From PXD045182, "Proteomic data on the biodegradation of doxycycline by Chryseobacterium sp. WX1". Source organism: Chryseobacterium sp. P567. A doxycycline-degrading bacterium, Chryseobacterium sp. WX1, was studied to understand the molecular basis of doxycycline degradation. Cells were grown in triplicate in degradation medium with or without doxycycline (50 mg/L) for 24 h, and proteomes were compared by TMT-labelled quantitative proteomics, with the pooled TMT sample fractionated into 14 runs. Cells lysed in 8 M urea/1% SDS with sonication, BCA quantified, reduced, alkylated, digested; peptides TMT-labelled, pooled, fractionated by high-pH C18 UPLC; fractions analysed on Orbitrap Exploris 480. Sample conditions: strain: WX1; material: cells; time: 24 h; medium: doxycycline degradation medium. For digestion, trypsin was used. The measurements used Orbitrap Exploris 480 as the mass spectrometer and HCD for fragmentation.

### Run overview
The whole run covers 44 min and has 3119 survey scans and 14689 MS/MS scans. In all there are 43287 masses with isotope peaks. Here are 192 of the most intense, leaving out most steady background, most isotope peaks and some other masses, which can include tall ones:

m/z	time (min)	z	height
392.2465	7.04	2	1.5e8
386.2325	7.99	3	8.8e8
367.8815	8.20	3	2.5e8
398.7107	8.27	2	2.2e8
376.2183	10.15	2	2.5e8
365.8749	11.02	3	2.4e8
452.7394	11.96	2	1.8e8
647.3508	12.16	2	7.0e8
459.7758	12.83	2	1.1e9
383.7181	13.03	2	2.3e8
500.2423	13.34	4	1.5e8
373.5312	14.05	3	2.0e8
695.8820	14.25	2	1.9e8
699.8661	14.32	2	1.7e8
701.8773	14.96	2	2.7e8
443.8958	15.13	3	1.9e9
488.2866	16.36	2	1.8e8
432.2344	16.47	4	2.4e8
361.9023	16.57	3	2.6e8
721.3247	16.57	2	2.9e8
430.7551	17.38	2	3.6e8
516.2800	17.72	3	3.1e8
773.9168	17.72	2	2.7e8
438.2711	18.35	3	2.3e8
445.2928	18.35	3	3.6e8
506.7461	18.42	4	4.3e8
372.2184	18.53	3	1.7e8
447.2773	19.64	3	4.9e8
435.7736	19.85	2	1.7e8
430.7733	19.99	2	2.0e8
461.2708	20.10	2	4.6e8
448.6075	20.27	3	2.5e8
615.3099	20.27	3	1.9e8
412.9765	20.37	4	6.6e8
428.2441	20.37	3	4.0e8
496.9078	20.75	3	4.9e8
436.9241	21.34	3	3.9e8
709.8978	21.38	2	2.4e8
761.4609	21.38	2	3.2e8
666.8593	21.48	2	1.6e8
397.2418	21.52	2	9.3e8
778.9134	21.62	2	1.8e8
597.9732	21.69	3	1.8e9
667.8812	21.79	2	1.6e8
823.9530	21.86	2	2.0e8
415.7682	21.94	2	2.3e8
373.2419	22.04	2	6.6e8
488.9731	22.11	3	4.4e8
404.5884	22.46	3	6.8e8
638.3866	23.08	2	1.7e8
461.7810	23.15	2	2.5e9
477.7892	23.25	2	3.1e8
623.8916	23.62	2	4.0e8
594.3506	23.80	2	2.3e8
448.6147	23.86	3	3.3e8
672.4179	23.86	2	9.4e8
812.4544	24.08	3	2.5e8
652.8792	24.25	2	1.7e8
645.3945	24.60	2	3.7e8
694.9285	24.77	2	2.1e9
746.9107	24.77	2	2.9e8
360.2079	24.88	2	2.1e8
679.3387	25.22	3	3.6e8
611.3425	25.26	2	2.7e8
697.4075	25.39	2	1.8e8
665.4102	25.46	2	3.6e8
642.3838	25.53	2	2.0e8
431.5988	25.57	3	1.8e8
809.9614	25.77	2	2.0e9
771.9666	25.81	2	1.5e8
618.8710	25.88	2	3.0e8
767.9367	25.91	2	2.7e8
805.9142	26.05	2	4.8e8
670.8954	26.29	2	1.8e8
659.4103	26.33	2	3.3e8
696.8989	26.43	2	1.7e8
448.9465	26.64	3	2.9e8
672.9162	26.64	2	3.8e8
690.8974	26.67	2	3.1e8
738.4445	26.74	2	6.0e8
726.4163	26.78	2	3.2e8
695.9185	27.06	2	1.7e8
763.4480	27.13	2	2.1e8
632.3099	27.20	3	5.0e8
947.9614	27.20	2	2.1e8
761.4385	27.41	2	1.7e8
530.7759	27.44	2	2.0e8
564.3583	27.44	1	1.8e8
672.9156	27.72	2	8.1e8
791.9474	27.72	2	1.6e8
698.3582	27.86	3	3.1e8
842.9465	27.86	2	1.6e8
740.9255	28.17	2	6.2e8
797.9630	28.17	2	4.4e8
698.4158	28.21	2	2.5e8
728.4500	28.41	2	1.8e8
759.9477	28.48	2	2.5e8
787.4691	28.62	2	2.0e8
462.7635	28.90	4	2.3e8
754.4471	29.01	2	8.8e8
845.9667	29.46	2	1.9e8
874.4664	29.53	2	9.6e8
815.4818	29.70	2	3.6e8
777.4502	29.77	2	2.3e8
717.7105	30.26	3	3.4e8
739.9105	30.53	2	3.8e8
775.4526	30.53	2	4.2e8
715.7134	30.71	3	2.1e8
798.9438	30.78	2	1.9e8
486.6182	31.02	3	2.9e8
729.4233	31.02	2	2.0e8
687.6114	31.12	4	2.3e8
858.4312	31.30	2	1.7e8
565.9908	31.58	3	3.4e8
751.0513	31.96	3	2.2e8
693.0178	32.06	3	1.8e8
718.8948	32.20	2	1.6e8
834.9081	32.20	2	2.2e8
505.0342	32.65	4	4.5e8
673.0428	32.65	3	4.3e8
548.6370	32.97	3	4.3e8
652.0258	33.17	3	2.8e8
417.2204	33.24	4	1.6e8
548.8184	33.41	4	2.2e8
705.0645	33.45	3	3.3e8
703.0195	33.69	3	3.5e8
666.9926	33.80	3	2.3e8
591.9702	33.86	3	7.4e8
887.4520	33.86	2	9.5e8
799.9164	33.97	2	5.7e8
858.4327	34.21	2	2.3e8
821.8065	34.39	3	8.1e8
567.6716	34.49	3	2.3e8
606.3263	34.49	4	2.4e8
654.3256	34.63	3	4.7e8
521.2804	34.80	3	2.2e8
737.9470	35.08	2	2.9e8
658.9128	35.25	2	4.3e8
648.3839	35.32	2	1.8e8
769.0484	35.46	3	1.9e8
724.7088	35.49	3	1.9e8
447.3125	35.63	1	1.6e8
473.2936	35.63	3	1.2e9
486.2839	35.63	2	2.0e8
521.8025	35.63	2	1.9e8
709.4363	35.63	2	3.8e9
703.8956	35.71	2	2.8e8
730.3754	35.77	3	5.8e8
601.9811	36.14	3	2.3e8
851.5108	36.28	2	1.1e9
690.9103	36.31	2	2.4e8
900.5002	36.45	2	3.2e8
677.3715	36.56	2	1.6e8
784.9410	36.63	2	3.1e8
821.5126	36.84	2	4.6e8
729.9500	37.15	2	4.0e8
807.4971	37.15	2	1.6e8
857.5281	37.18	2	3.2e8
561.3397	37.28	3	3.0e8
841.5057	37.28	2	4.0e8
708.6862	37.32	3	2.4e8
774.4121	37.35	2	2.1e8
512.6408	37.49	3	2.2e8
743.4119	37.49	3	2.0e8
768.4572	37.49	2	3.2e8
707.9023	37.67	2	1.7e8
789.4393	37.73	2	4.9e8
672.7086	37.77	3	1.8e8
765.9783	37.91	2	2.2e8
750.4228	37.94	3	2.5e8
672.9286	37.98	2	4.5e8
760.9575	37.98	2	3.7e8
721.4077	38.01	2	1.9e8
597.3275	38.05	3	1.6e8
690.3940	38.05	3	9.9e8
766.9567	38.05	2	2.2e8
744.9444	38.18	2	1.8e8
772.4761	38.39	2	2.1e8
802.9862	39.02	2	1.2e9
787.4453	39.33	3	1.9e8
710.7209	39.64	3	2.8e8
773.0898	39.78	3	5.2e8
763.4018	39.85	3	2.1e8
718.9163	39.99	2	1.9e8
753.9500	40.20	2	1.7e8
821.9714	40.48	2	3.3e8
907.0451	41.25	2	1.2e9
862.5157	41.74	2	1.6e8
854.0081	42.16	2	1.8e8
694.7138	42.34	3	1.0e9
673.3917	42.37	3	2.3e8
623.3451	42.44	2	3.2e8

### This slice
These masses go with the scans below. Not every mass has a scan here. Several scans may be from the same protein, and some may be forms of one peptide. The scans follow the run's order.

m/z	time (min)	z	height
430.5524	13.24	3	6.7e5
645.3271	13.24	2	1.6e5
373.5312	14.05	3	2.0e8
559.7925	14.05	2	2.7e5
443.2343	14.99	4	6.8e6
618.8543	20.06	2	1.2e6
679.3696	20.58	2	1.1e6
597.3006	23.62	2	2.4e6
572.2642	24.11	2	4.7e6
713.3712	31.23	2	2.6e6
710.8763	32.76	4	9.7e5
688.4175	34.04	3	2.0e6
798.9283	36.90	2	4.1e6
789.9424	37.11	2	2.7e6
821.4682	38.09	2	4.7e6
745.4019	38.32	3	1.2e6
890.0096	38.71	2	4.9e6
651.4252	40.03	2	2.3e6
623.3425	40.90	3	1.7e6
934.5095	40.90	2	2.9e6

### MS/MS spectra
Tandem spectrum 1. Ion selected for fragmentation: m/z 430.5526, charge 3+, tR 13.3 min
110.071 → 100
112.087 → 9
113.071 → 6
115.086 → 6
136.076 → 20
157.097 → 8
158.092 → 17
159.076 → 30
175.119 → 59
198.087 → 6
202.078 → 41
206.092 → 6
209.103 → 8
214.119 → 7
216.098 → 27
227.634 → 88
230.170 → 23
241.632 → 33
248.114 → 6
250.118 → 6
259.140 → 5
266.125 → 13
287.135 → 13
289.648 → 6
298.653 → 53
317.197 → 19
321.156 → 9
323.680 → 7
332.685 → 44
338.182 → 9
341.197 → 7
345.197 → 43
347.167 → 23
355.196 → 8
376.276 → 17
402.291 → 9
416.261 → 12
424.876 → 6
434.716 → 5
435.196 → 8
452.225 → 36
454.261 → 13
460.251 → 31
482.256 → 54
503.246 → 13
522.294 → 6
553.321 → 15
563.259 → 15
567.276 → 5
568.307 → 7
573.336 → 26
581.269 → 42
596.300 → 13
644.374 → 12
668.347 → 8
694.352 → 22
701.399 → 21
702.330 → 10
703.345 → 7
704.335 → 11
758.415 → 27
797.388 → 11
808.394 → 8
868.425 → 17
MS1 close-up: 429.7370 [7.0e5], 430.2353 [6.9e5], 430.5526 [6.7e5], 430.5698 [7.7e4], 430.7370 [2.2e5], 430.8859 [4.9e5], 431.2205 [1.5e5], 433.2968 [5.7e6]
Potential peptides:
* (+229.16)-DHNLENYR, 99%
Assigned peaks:
- 110.07: imm H
- 175.12: y1
- 482.26: b2
- 298.65: b3 2+
- 345.20: b1
- 581.27: y4
- 452.23: y3
- 241.63: b2 2+
- 230.17: cleaved tag
- 694.35: y5
- 136.08: imm Y
- 158.09: y1-NH3
- 563.26: y4-H2O
- 596.30: b3
- 454.26: a2
- 321.16: y2-NH3
- 338.18: y2
- 112.09: imm R-NH3
- 435.20: y3-NH3
- 355.20: b4 2+
- 808.39: y6
- 568.31: a3
- 424.88: prec-NH3 3+
- 289.65: b3-H2O 2+

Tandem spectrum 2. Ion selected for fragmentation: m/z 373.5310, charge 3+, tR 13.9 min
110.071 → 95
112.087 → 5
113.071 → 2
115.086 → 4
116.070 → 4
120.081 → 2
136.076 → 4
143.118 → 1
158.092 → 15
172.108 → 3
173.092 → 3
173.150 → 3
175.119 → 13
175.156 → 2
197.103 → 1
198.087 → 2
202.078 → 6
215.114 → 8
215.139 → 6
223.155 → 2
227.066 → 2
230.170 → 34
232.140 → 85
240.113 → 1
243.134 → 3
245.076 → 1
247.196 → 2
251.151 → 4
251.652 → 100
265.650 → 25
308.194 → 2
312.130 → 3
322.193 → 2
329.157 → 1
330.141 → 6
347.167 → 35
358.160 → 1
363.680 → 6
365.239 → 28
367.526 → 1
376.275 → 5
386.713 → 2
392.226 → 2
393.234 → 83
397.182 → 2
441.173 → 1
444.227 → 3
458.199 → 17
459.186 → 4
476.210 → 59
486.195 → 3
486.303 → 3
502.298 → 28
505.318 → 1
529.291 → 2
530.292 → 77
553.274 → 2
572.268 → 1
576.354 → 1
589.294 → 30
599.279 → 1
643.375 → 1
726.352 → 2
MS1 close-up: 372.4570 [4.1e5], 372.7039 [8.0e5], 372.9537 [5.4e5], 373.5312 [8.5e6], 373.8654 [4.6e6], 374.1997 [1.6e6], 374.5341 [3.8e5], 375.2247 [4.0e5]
Potential peptides:
* (+229.16)-YHLEDGR, 99%
Assigned peaks:
- 110.07: imm H
- 232.14: y2
- 393.23: b1
- 530.29: b2
- 476.21: y4
- 347.17: y3
- 230.17: cleaved tag
- 589.29: y5
- 502.30: a2
- 365.24: a1
- 265.65: b2 2+
- 458.20: y4-H2O
- 158.09: y1-NH3
- 175.12: y1
- 215.11: y2-NH3
- 330.14: y3-NH3
- 363.68: y6 2+
- 215.14: int LE-CO
- 112.09: imm R-NH3
- 251.15: int HL
- 136.08: imm Y
- 459.19: y4-NH3
- 243.13: int LE
- 444.23: b5 2+
- 386.71: b4 2+
- 322.19: b3 2+
- 227.07: int ED-H2O
- 223.16: int HL-CO
- 726.35: y6
- 367.53: prec-H2O 3+
- 572.27: y5-NH3
- 197.10: y5 3+
- 643.38: b3
- 329.16: y3-H2O
- 245.08: int ED
- 358.16: int LED

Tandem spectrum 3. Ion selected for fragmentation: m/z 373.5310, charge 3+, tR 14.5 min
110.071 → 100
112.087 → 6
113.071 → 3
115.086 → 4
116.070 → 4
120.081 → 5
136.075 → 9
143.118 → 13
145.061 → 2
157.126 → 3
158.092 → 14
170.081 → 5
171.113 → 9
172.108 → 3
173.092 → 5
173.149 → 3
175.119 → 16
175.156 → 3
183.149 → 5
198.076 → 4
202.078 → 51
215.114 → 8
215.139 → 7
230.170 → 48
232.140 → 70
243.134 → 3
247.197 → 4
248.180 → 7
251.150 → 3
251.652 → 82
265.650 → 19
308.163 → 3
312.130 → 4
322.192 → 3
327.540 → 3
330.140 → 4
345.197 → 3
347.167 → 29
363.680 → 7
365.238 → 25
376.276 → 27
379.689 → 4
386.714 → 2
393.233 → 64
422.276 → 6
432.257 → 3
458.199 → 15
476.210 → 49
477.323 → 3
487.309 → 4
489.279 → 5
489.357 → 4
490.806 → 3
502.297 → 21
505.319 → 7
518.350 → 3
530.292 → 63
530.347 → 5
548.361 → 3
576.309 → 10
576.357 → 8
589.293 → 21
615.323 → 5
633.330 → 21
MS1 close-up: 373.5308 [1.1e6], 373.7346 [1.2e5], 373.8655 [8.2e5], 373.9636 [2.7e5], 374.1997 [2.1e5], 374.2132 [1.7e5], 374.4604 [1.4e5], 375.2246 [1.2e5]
The same precursor as scan 2. Shared peaks include scan 2's b3 2+, b4 2+, y1, y2, y3, y4, y5 and y6 2+.
Potential peptides:
* (+229.16)-YHLEDGR, 99%
Assigned peaks:
- 110.07: imm H
- 232.14: y2
- 393.23: b1
- 530.29: b2
- 476.21: y4
- 230.17: cleaved tag
- 347.17: y3
- 365.24: a1
- 502.30: a2
- 589.29: y5
- 265.65: b2 2+
- 175.12: y1
- 458.20: y4-H2O
- 158.09: y1-NH3
- 136.08: imm Y
- 215.11: y2-NH3
- 363.68: y6 2+
- 215.14: int LE-CO
- 112.09: imm R-NH3
- 330.14: y3-NH3
- 251.15: int HL
- 322.19: b3 2+
- 243.13: int LE
- 386.71: b4 2+

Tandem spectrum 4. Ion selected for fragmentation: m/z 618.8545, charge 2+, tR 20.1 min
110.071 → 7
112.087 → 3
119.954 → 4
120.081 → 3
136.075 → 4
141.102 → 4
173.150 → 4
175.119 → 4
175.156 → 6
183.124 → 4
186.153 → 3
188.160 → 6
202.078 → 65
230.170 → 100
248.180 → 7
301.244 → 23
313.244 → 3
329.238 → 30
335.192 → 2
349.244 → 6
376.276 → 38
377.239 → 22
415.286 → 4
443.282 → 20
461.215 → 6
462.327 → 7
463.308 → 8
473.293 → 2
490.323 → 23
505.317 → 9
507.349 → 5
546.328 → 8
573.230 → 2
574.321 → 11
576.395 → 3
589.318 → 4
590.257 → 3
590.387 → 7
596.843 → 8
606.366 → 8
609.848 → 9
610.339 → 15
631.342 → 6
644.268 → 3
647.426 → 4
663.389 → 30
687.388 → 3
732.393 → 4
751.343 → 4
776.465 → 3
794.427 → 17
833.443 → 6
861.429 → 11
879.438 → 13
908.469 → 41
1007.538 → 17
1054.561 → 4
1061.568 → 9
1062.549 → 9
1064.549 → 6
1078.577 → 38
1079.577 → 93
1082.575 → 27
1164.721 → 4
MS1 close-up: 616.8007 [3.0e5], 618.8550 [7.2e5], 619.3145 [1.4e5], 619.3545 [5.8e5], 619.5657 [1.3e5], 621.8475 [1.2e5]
Potential peptides:
* (+229.16)-VNMGTEK(+229.16), 99%
Assigned peaks:
- 230.17: cleaved tag
- 908.47: y6
- 376.28: y1
- 329.24: b1
- 663.39: y4
- 301.24: a1
- 443.28: b2
- 794.43: y5
- 610.34: prec-NH3 2+
- 861.43: b6
- 574.32: b3
- 505.32: y2
- 609.85: prec-H2O 2+
- 606.37: y3
- 546.33: a3
- 631.34: b4
- 833.44: a6
- 415.29: a2
- 732.39: b5

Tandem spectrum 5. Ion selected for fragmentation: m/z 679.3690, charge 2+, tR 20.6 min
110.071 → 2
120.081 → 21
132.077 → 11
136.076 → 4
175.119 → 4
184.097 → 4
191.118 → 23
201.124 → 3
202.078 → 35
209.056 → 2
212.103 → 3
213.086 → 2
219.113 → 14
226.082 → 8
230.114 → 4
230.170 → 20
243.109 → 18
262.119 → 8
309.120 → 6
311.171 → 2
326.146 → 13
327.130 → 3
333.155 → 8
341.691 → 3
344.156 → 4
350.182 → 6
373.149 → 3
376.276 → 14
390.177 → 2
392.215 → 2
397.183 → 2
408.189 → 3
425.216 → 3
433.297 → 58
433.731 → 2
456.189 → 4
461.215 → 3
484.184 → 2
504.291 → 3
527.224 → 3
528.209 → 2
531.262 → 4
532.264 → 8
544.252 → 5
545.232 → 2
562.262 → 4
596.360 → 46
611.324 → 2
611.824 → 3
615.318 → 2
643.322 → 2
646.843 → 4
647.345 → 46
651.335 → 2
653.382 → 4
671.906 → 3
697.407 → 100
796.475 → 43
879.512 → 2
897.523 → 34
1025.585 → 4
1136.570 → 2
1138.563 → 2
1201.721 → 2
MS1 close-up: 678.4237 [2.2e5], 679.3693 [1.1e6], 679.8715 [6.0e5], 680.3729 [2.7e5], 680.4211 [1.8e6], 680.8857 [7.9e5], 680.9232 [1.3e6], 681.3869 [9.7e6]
Potential peptides:
* AFNQTVTYGK(+229.16), 99%
Assigned peaks:
- 697.41: y4
- 433.30: y2
- 596.36: y3
- 796.48: y5
- 897.52: y6
- 191.12: a2
- 120.08: imm F
- 230.17: cleaved tag
- 243.11: int NQ
- 376.28: y1
- 219.11: b2
- 326.15: int NQT-H2O
- 262.12: int FN
- 333.16: b3
- 544.25: b5-H2O
- 1025.59: y7
- 344.16: int NQT
- 136.08: imm Y
- 230.11: int QT
- 562.26: b5
- 212.10: int QT-H2O
- 504.29: y7-H2O 2+
- 201.12: int TV
- 461.22: b4
- 390.18: int FNQ
- 879.51: y6-H2O
- 643.32: b6-H2O
- 545.23: b5-NH3

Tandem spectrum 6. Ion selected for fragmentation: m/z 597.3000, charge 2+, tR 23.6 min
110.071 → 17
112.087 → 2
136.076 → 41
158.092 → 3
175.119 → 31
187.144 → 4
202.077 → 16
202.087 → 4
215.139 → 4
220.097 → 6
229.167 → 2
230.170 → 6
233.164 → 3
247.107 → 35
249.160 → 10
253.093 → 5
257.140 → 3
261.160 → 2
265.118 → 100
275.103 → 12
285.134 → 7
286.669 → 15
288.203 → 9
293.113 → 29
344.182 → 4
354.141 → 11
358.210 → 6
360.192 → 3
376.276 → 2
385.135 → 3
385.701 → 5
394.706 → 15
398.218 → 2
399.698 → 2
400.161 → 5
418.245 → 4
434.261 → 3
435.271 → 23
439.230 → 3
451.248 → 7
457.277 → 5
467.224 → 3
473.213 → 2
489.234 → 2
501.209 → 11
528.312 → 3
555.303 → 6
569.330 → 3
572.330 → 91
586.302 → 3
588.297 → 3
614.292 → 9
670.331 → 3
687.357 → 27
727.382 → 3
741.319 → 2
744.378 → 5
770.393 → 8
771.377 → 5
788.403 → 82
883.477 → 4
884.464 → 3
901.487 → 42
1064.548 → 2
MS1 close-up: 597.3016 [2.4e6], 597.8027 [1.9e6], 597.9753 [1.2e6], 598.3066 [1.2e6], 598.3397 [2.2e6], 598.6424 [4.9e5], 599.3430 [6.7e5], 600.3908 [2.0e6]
Potential peptides:
* EYITDHFIR, 99%
Assigned peaks:
- 265.12: a2
- 572.33: y4
- 788.40: y6
- 901.49: y7
- 136.08: imm Y
- 175.12: y1
- 293.11: b2
- 687.36: y5
- 435.27: y3
- 110.07: imm H
- 394.71: y6 2+
- 286.67: y4 2+
- 275.10: b2-H2O
- 501.21: int TDHF
- 354.14: int TDH
- 288.20: y2
- 770.39: y6-H2O
- 285.13: int HF
- 451.25: y7 2+
- 555.30: y4-NH3
- 400.16: int DHF
- 771.38: y6-NH3
- 253.09: int DH
- 385.70: y6-H2O 2+
- 344.18: y5 2+
- 215.14: int IT
- 418.25: y3-NH3
- 187.14: int IT-CO
- 883.48: y7-H2O
- 884.46: y7-NH3
- 670.33: y5-NH3
- 588.30: prec-H2O 2+
- 257.14: int HF-CO
- 158.09: y1-NH3
- 233.16: int FI-CO
- 467.22: int ITDH
- 1064.55: y8
- 741.32: b6-H2O
- 112.09: imm R-NH3
- 261.16: int FI
- 489.23: b4-H2O
- 398.22: int HFI

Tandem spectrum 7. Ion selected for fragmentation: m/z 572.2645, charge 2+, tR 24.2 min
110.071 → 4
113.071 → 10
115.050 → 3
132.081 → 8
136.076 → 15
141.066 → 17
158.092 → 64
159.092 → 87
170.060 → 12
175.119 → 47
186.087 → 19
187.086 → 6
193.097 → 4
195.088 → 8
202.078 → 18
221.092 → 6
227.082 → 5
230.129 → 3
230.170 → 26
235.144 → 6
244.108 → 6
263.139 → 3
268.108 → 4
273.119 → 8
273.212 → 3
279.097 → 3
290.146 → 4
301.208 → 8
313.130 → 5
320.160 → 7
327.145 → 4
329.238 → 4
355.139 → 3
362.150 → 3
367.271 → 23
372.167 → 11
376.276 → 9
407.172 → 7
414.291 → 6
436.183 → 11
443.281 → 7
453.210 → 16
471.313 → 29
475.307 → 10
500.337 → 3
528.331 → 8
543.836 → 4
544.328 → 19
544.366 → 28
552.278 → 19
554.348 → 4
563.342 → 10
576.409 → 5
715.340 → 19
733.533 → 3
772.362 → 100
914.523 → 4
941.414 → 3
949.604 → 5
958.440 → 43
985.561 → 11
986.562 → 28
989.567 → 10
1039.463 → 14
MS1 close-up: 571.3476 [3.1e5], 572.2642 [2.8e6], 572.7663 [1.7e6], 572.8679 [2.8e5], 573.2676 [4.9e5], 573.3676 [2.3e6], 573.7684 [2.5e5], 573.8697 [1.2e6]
Potential peptides:
* NAWGYVYDR, 99%
Assigned peaks:
- 772.36: y6
- 159.09: imm W
- 158.09: a2
- 175.12: y1
- 958.44: y7
- 715.34: y5
- 186.09: b2
- 552.28: y4
- 453.21: y3
- 136.08: imm Y
- 436.18: y3-NH3
- 372.17: b3
- 273.12: y2-NH3
- 320.16: int GYV
- 407.17: int WGY
- 221.09: int GY
- 244.11: int WG
- 235.14: int YV-CO
- 193.10: int GY-CO
- 290.15: y2
- 263.14: int YV
- 279.10: int YD
- 941.41: y7-NH3
- 355.14: b3-NH3

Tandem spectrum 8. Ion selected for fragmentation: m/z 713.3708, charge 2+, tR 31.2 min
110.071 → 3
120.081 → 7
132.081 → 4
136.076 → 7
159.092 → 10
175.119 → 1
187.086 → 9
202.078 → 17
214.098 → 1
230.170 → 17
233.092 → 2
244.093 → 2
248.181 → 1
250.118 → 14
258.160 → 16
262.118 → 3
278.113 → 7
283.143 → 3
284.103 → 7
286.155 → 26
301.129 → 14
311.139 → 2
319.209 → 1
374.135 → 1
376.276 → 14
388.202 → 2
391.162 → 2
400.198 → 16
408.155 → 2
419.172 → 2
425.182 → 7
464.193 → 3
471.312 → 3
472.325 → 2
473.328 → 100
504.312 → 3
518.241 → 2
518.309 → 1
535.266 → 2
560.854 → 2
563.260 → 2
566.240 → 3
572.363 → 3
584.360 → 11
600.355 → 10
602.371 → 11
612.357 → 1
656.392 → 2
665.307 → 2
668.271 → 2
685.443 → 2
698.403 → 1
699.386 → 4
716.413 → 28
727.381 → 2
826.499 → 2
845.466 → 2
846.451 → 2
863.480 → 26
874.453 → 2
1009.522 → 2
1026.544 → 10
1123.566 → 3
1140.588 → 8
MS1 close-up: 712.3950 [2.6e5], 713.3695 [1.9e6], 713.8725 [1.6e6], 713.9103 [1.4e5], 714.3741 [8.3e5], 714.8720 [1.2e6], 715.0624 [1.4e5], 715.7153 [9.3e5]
Potential peptides:
* VWNYFNEPK(+229.16), 99%
Assigned peaks:
- 473.33: y2
- 716.41: y4
- 286.16: b2
- 863.48: y5
- 230.17: cleaved tag
- 400.20: b3
- 258.16: a2
- 301.13: int WN
- 376.28: y1
- 250.12: int NY-CO
- 602.37: y3
- 584.36: y3-H2O
- 159.09: imm W
- 1026.54: y6
- 1140.59: y7
- 136.08: imm Y
- 120.08: imm F
- 425.18: int NYF
- 278.11: int NY
- 699.39: y4-NH3
- 283.14: int YF-CO
- 464.19: int WNY
- 1123.57: y7-NH3
- 262.12: int FN
- 563.26: b4
- 244.09: int NE
- 846.45: y5-NH3
- 535.27: a4
- 1009.52: y6-NH3
- 311.14: int YF
- 391.16: int FNE
- 845.47: y5-H2O
- 698.40: y4-H2O

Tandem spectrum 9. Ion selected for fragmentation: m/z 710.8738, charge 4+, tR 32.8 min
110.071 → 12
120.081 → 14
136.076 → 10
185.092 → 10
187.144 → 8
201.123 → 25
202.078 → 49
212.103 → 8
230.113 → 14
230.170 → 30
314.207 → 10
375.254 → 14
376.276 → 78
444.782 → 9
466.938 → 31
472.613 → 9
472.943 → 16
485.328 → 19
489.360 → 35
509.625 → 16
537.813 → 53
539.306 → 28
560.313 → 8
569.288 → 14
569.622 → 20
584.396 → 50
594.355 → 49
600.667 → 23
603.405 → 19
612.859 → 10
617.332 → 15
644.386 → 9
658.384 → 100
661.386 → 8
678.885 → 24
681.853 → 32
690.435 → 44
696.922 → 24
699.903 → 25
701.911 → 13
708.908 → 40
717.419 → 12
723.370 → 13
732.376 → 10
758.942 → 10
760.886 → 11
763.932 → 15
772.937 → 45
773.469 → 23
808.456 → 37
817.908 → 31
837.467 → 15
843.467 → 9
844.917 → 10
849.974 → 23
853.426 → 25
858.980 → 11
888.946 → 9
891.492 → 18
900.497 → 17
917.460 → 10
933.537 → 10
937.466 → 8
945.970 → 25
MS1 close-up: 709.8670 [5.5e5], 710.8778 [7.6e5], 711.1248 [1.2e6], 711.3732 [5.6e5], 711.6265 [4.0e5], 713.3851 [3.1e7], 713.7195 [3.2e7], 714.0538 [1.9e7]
Potential peptides:
* (+229.16)-AIAVPHDWNETGNAAGGIM(+15.99)SNIK(+229.16), 99%
Assigned peaks:
- 376.28: y1
- 584.40: b4
- 690.44: y4
- 489.36: y2
- 681.85: b10 2+
- 817.91: b13 2+
- 230.17: cleaved tag
- 853.43: b14 2+
- 945.97: b17 2+
- 773.47: y5-CH4SO
- 603.41: y3
- 485.33: b3
- 617.33: b9 2+
- 837.47: y5
- 723.37: b11-H2O 2+
- 110.07: imm H
- 760.89: b12 2+
- 732.38: b11 2+
- 933.54: b7
- 917.46: b16 2+
- 844.92: b14-NH3 2+
- 888.95: b15 2+
- 560.31: b8 2+

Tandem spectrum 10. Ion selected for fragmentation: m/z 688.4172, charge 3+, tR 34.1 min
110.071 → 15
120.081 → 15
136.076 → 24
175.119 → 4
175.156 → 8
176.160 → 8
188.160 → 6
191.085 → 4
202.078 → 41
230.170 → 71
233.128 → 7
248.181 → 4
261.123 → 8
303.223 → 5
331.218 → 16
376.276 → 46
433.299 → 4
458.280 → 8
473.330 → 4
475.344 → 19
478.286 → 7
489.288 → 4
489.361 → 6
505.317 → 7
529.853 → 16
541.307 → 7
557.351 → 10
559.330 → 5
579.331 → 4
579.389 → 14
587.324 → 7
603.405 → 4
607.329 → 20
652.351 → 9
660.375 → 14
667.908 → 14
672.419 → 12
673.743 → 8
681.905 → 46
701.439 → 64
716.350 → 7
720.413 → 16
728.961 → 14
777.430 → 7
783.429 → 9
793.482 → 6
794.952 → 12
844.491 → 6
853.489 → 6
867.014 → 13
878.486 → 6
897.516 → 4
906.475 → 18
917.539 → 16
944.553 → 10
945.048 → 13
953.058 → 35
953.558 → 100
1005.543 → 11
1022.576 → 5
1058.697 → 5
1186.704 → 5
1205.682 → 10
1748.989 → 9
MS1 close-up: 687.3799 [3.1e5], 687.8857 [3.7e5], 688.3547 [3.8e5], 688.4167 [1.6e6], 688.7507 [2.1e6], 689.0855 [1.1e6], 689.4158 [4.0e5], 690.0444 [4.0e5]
Potential peptides:
* (+229.16)-TFEIGEVK(+229.16)PEVK(+229.16), 99%
Assigned peaks:
- 230.17: cleaved tag
- 701.44: y4
- 376.28: y1
- 681.91: b8 2+
- 607.33: b3
- 475.34: y2
- 906.48: b6
- 720.41: b4
- 331.22: b1
- 529.85: y5 2+
- 120.08: imm F
- 728.96: y9 2+
- 579.39: y6 2+
- 867.01: y11 2+
- 672.42: y8 2+
- 794.95: b10 2+
- 1005.54: b7
- 478.29: b2
- 777.43: b5
- 793.48: y10 2+
- 844.49: b11 2+
- 878.49: a6
- 1058.70: y5
- 303.22: a1
- 579.33: a3

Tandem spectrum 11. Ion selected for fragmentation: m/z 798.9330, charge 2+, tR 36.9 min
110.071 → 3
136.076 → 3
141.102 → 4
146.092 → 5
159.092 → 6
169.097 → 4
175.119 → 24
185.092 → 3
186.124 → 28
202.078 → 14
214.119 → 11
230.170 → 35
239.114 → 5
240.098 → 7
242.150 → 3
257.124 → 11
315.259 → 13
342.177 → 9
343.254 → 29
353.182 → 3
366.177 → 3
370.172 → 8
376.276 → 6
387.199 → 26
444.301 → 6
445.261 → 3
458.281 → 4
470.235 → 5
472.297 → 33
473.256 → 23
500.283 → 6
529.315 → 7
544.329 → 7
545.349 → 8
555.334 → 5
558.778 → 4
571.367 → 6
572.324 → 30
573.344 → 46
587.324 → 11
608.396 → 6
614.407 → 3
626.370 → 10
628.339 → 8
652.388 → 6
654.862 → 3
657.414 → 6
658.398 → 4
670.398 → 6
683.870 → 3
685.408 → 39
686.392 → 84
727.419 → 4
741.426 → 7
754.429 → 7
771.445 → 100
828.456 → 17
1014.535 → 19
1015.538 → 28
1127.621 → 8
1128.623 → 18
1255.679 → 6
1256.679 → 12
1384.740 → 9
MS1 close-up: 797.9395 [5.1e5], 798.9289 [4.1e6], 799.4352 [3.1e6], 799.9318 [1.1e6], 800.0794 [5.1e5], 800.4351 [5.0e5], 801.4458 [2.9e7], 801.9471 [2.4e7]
Potential peptides:
* NVQQLWSLQIPDR, 90%
Assigned peaks:
- 186.12: a2
- 387.20: y3
- 175.12: y1
- 1014.54: y8
- 828.46: y7
- 214.12: b2
- 342.18: b3
- 1127.62: y9
- 628.34: y5
- 370.17: y3-NH3
- 741.43: y6
- 159.09: imm W
- 500.28: y4
- 1255.68: y10
- 470.24: b4

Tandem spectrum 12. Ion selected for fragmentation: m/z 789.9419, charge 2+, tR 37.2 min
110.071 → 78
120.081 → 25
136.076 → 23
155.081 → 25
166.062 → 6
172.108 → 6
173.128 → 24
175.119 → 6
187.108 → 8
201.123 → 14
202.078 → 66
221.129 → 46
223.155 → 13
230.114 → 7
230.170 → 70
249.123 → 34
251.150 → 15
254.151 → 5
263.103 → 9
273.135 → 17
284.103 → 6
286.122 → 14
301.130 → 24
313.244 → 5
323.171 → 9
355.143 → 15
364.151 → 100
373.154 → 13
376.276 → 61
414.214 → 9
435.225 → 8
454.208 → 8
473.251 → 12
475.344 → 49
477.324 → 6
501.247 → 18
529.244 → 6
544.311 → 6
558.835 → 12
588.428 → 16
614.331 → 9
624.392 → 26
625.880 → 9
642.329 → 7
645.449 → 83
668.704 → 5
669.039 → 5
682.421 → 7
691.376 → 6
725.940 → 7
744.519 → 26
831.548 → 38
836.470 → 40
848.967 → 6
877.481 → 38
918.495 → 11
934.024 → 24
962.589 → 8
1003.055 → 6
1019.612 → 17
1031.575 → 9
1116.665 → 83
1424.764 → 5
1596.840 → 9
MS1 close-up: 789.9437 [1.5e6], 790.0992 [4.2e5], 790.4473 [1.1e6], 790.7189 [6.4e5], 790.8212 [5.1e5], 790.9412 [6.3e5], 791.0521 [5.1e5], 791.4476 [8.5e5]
Potential peptides:
* TFDVPGMSVGIVK(+229.16), 99%
Assigned peaks:
- 364.15: b3
- 1116.67: y9
- 645.45: y4
- 230.17: cleaved tag
- 376.28: y1
- 475.34: y2
- 221.13: a2
- 831.55: y6
- 249.12: b2
- 744.52: y5
- 155.08: int PG
- 120.08: imm F
- 1019.61: y8
- 588.43: y3
- 286.12: int PGM
- 373.15: int PGMS
- 558.84: y9 2+
- 263.10: int FD
- 187.11: int SV
- 962.59: y7
- 529.24: int PGMSVG
- 254.15: int VPG

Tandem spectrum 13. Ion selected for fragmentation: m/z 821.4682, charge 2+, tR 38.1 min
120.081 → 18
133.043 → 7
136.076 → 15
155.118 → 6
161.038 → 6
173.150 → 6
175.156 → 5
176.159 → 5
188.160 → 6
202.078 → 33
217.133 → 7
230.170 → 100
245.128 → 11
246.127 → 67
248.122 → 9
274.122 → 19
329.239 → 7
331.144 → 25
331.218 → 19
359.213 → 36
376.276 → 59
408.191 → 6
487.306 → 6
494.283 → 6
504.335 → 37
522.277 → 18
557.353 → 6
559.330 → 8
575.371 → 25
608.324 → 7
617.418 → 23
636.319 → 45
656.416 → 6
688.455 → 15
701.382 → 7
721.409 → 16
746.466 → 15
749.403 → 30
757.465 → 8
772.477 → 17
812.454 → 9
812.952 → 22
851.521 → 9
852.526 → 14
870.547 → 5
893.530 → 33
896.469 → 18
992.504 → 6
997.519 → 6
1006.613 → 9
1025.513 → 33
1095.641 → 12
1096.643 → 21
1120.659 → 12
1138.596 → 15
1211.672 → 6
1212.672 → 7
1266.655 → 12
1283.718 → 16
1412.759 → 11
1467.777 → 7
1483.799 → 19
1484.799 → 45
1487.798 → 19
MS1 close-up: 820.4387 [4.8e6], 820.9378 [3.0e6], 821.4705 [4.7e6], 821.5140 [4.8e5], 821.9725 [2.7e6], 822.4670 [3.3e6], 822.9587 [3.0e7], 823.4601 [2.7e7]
Potential peptides:
* (+229.16)-EYNIFELQK(+229.16), 99%
Assigned peaks:
- 230.17: cleaved tag
- 376.28: y1
- 636.32: b3
- 504.34: y2
- 359.21: b1
- 1025.51: b6
- 893.53: y5
- 749.40: b4
- 617.42: y3
- 812.95: prec-NH3 2+
- 331.22: a1
- 120.08: imm F
- 522.28: b2
- 896.47: b5
- 1283.72: y8
- 721.41: a4
- 136.08: imm Y
- 746.47: y4
- 1138.60: b7
- 1120.66: y7
- 1266.66: b8
- 1006.61: y6
- 812.45: prec-H2O 2+
- 608.32: a3
- 494.28: a2
- 997.52: a6
- 487.31: y2-NH3

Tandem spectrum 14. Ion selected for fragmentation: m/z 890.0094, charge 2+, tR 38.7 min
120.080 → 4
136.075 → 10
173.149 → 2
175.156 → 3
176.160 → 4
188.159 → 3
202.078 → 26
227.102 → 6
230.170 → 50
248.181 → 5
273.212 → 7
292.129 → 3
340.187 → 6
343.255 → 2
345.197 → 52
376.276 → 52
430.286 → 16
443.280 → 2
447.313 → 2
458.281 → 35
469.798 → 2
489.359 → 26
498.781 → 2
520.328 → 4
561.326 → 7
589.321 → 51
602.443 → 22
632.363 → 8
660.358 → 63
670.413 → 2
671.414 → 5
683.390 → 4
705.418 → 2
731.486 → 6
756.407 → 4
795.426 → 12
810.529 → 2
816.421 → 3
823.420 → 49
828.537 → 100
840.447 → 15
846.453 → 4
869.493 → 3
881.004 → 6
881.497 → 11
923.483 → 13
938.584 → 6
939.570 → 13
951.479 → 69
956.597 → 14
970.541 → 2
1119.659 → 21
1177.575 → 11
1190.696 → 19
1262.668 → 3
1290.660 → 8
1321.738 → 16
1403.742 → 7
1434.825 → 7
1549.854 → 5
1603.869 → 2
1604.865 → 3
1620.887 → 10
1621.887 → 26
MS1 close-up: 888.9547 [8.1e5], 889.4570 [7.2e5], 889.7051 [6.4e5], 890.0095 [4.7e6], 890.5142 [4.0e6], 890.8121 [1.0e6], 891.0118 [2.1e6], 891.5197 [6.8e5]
Potential peptides:
* (+229.16)-DIMAYQPELLK(+229.16), 99%
Assigned peaks:
- 828.54: y5
- 951.48: b6
- 660.36: b4
- 376.28: y1
- 345.20: b1
- 589.32: b3
- 230.17: cleaved tag
- 823.42: b5
- 458.28: b2
- 489.36: y2
- 602.44: y3
- 1119.66: y7
- 1190.70: y8
- 1321.74: y9
- 430.29: a2
- 956.60: y6
- 939.57: y6-NH3
- 923.48: a6
- 795.43: a5
- 1177.58: b8
- 881.50: prec-NH3 2+
- 136.08: imm Y
- 1290.66: b9
- 632.36: a4
- 1434.83: y10
- 1403.74: b10
- 561.33: a3
- 881.00: prec-H2O 2+
- 227.10: int PE
- 340.19: int PEL
- 731.49: y4
- 938.58: y6-H2O
- 1262.67: a9
- 292.13: int YQ
- 810.53: y5-H2O
- 469.80: y6-H2O 2+
Probably mixed in: (+229.16)-VNPSELTQEQLNQLYYGSK(+229.16), charge 3, m/z 890.48; its peaks: b2 443.28, y3 520.33, y4 683.39, b5 756.41, y5 846.45, b6 869.49, b7 970.54

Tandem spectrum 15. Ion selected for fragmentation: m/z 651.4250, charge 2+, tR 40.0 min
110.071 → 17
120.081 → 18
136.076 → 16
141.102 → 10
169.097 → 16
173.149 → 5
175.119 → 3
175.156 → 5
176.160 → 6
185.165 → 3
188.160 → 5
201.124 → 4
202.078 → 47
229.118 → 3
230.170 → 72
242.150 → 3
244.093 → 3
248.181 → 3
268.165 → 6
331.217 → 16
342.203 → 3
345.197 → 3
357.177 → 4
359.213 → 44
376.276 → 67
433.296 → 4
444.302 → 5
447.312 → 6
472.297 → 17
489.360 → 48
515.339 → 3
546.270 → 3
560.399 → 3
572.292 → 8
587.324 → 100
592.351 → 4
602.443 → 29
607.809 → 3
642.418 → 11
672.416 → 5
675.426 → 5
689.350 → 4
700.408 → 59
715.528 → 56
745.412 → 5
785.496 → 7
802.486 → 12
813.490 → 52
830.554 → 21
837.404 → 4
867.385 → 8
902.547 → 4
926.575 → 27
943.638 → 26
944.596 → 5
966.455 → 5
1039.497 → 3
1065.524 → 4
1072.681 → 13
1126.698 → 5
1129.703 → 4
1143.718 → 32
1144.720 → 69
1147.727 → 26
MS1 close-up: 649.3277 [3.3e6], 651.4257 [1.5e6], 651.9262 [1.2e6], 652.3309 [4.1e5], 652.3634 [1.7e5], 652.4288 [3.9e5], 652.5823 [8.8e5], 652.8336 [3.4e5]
Potential peptides:
* (+229.16)-ELDLILK(+229.16), 65%
* (+229.16)-ELDLLIK(+229.16), 35%
The sequence fits with Ile and with Leu.
Assigned peaks for the first candidate:
- 587.32: b3
- 230.17: cleaved tag
- 376.28: y1
- 700.41: b4
- 715.53: y4
- 813.49: b5
- 489.36: y2
- 359.21: b1
- 602.44: y3
- 926.58: b6
- 943.64: y6
- 830.55: y5
- 472.30: b2
- 331.22: a1
- 642.42: prec-H2O 2+
- 785.50: a5
- 444.30: a2
- 672.42: a4
- 201.12: int LD-CO
- 342.20: int LDL
- 229.12: int LD

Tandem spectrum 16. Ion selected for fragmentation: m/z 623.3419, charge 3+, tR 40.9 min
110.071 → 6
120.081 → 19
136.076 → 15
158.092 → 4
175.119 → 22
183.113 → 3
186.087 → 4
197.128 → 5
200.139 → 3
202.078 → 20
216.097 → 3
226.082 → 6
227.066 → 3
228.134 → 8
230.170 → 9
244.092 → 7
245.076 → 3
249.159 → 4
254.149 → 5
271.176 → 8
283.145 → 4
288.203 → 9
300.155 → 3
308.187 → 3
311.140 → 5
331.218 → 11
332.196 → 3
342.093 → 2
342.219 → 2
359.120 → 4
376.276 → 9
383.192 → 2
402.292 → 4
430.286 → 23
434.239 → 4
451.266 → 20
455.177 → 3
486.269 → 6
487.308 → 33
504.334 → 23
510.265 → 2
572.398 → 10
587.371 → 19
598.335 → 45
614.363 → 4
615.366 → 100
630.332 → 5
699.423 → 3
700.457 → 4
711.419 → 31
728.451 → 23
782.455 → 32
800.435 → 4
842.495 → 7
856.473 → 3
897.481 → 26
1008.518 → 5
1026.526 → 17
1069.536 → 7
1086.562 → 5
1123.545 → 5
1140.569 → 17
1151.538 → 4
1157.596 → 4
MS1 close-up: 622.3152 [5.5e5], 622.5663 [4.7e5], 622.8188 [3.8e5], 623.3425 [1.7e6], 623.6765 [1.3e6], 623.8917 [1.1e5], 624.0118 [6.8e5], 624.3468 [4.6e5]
Potential peptides:
* (+229.16)-TVGQLNEDALFYLR, 99%
Assigned peaks:
- 615.37: b4
- 598.34: y4
- 487.31: b3
- 782.46: y6
- 711.42: y5
- 897.48: y7
- 430.29: b2
- 728.45: b5
- 175.12: y1
- 451.27: y3
- 120.08: imm F
- 587.37: a4
- 1140.57: y9
- 1026.53: y8
- 136.08: imm Y
- 331.22: b1
- 288.20: y2
- 230.17: cleaved tag
- 271.18: y2-NH3
- 228.13: int LN
- 842.50: b6
- 244.09: int NE
- 1069.54: b8-NH3
- 226.08: int NE-H2O
- 1086.56: b8
- 311.14: int FY
- 1123.55: y9-NH3
- 1008.52: y8-H2O
- 434.24: y3-NH3
- 700.46: a5
- 186.09: int GQ
- 359.12: int NED
- 402.29: a2
- 1157.60: b9
- 158.09: y1-NH3
- 283.15: int FY-CO
- 216.10: int NE-CO
- 245.08: int ED
- 200.14: int LN-CO
- 227.07: int ED-H2O
- 332.20: int ALF
- 300.16: int DAL

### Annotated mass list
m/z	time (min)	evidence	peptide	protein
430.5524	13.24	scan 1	(+229.16)-DHNLENYR	ABC transporter ATP-binding protein (A0A411DI47)
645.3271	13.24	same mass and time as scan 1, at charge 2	(+229.16)-DHNLENYR	ABC transporter ATP-binding protein (A0A411DI47)
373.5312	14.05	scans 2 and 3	(+229.16)-YHLEDGR	Activator of HSP90 ATPase (A0A411DM70)
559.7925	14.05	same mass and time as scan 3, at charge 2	(+229.16)-YHLEDGR	Activator of HSP90 ATPase (A0A411DM70)
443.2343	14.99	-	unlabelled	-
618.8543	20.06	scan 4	(+229.16)-VNMGTEK(+229.16)	a variant or close relative of map
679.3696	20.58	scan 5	AFNQTVTYGK(+229.16)	holA
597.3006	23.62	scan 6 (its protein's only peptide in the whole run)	EYITDHFIR	Siderophore-interacting protein (A0AAD1DY80) (rests on one peptide)
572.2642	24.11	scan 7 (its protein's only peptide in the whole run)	NAWGYVYDR	WG repeat-containing protein (A0A411DIK7) (rests on one peptide)
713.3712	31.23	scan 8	VWNYFNEPK(+229.16)	Activator of HSP90 ATPase (A0A411DM70)
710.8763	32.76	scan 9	(+229.16)-AIAVPHDWNETGNAAGGIM(+15.99)SNIK(+229.16)	Serine hydrolase (A0A411DPF1)
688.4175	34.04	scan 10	(+229.16)-TFEIGEVK(+229.16)PEVK(+229.16)	map
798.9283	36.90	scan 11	NVQQLWSLQIPDR	Serine hydrolase (A0A411DPF1)
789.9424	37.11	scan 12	TFDVPGMSVGIVK(+229.16)	Serine hydrolase (A0A411DPF1)
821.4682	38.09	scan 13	(+229.16)-EYNIFELQK(+229.16)	holA
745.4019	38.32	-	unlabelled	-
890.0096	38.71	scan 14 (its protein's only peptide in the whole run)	(+229.16)-DIMAYQPELLK(+229.16)	Crp/Fnr family transcriptional regulator (A0A411DT95) (rests on one peptide)
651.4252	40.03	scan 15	(+229.16)-ELDLILK(+229.16) (I or L uncertain)	holA
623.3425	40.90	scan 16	(+229.16)-TVGQLNEDALFYLR	sufD
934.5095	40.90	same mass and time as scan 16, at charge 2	(+229.16)-TVGQLNEDALFYLR	sufD

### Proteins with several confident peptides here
- Scans 2, 3 and 8: 2 peptides of Activator of HSP90 ATPase (EU348_09775, A0A411DM70, Chryseobacterium indologenes). These scans cover residues 17-25 and 82-88 of its 137 residues.
- Scans 4 and 10: 2 peptides of Methionine aminopeptidase (map, A0A1Z3VZG4, Chryseobacterium indologenes) or of its close relatives.
- Scans 5, 13 and 15: 3 peptides of DNA polymerase III subunit delta (holA, A0A411DKW2, Chryseobacterium indologenes). These scans cover residues 3-9, 48-57 and 212-220 of its 345 residues.
- Scans 9, 11 and 12: 3 peptides of Serine hydrolase (EU348_14075, A0A411DPF1, Chryseobacterium indologenes). These scans cover residues 36-48, 235-257 and 283-295 of its 514 residues.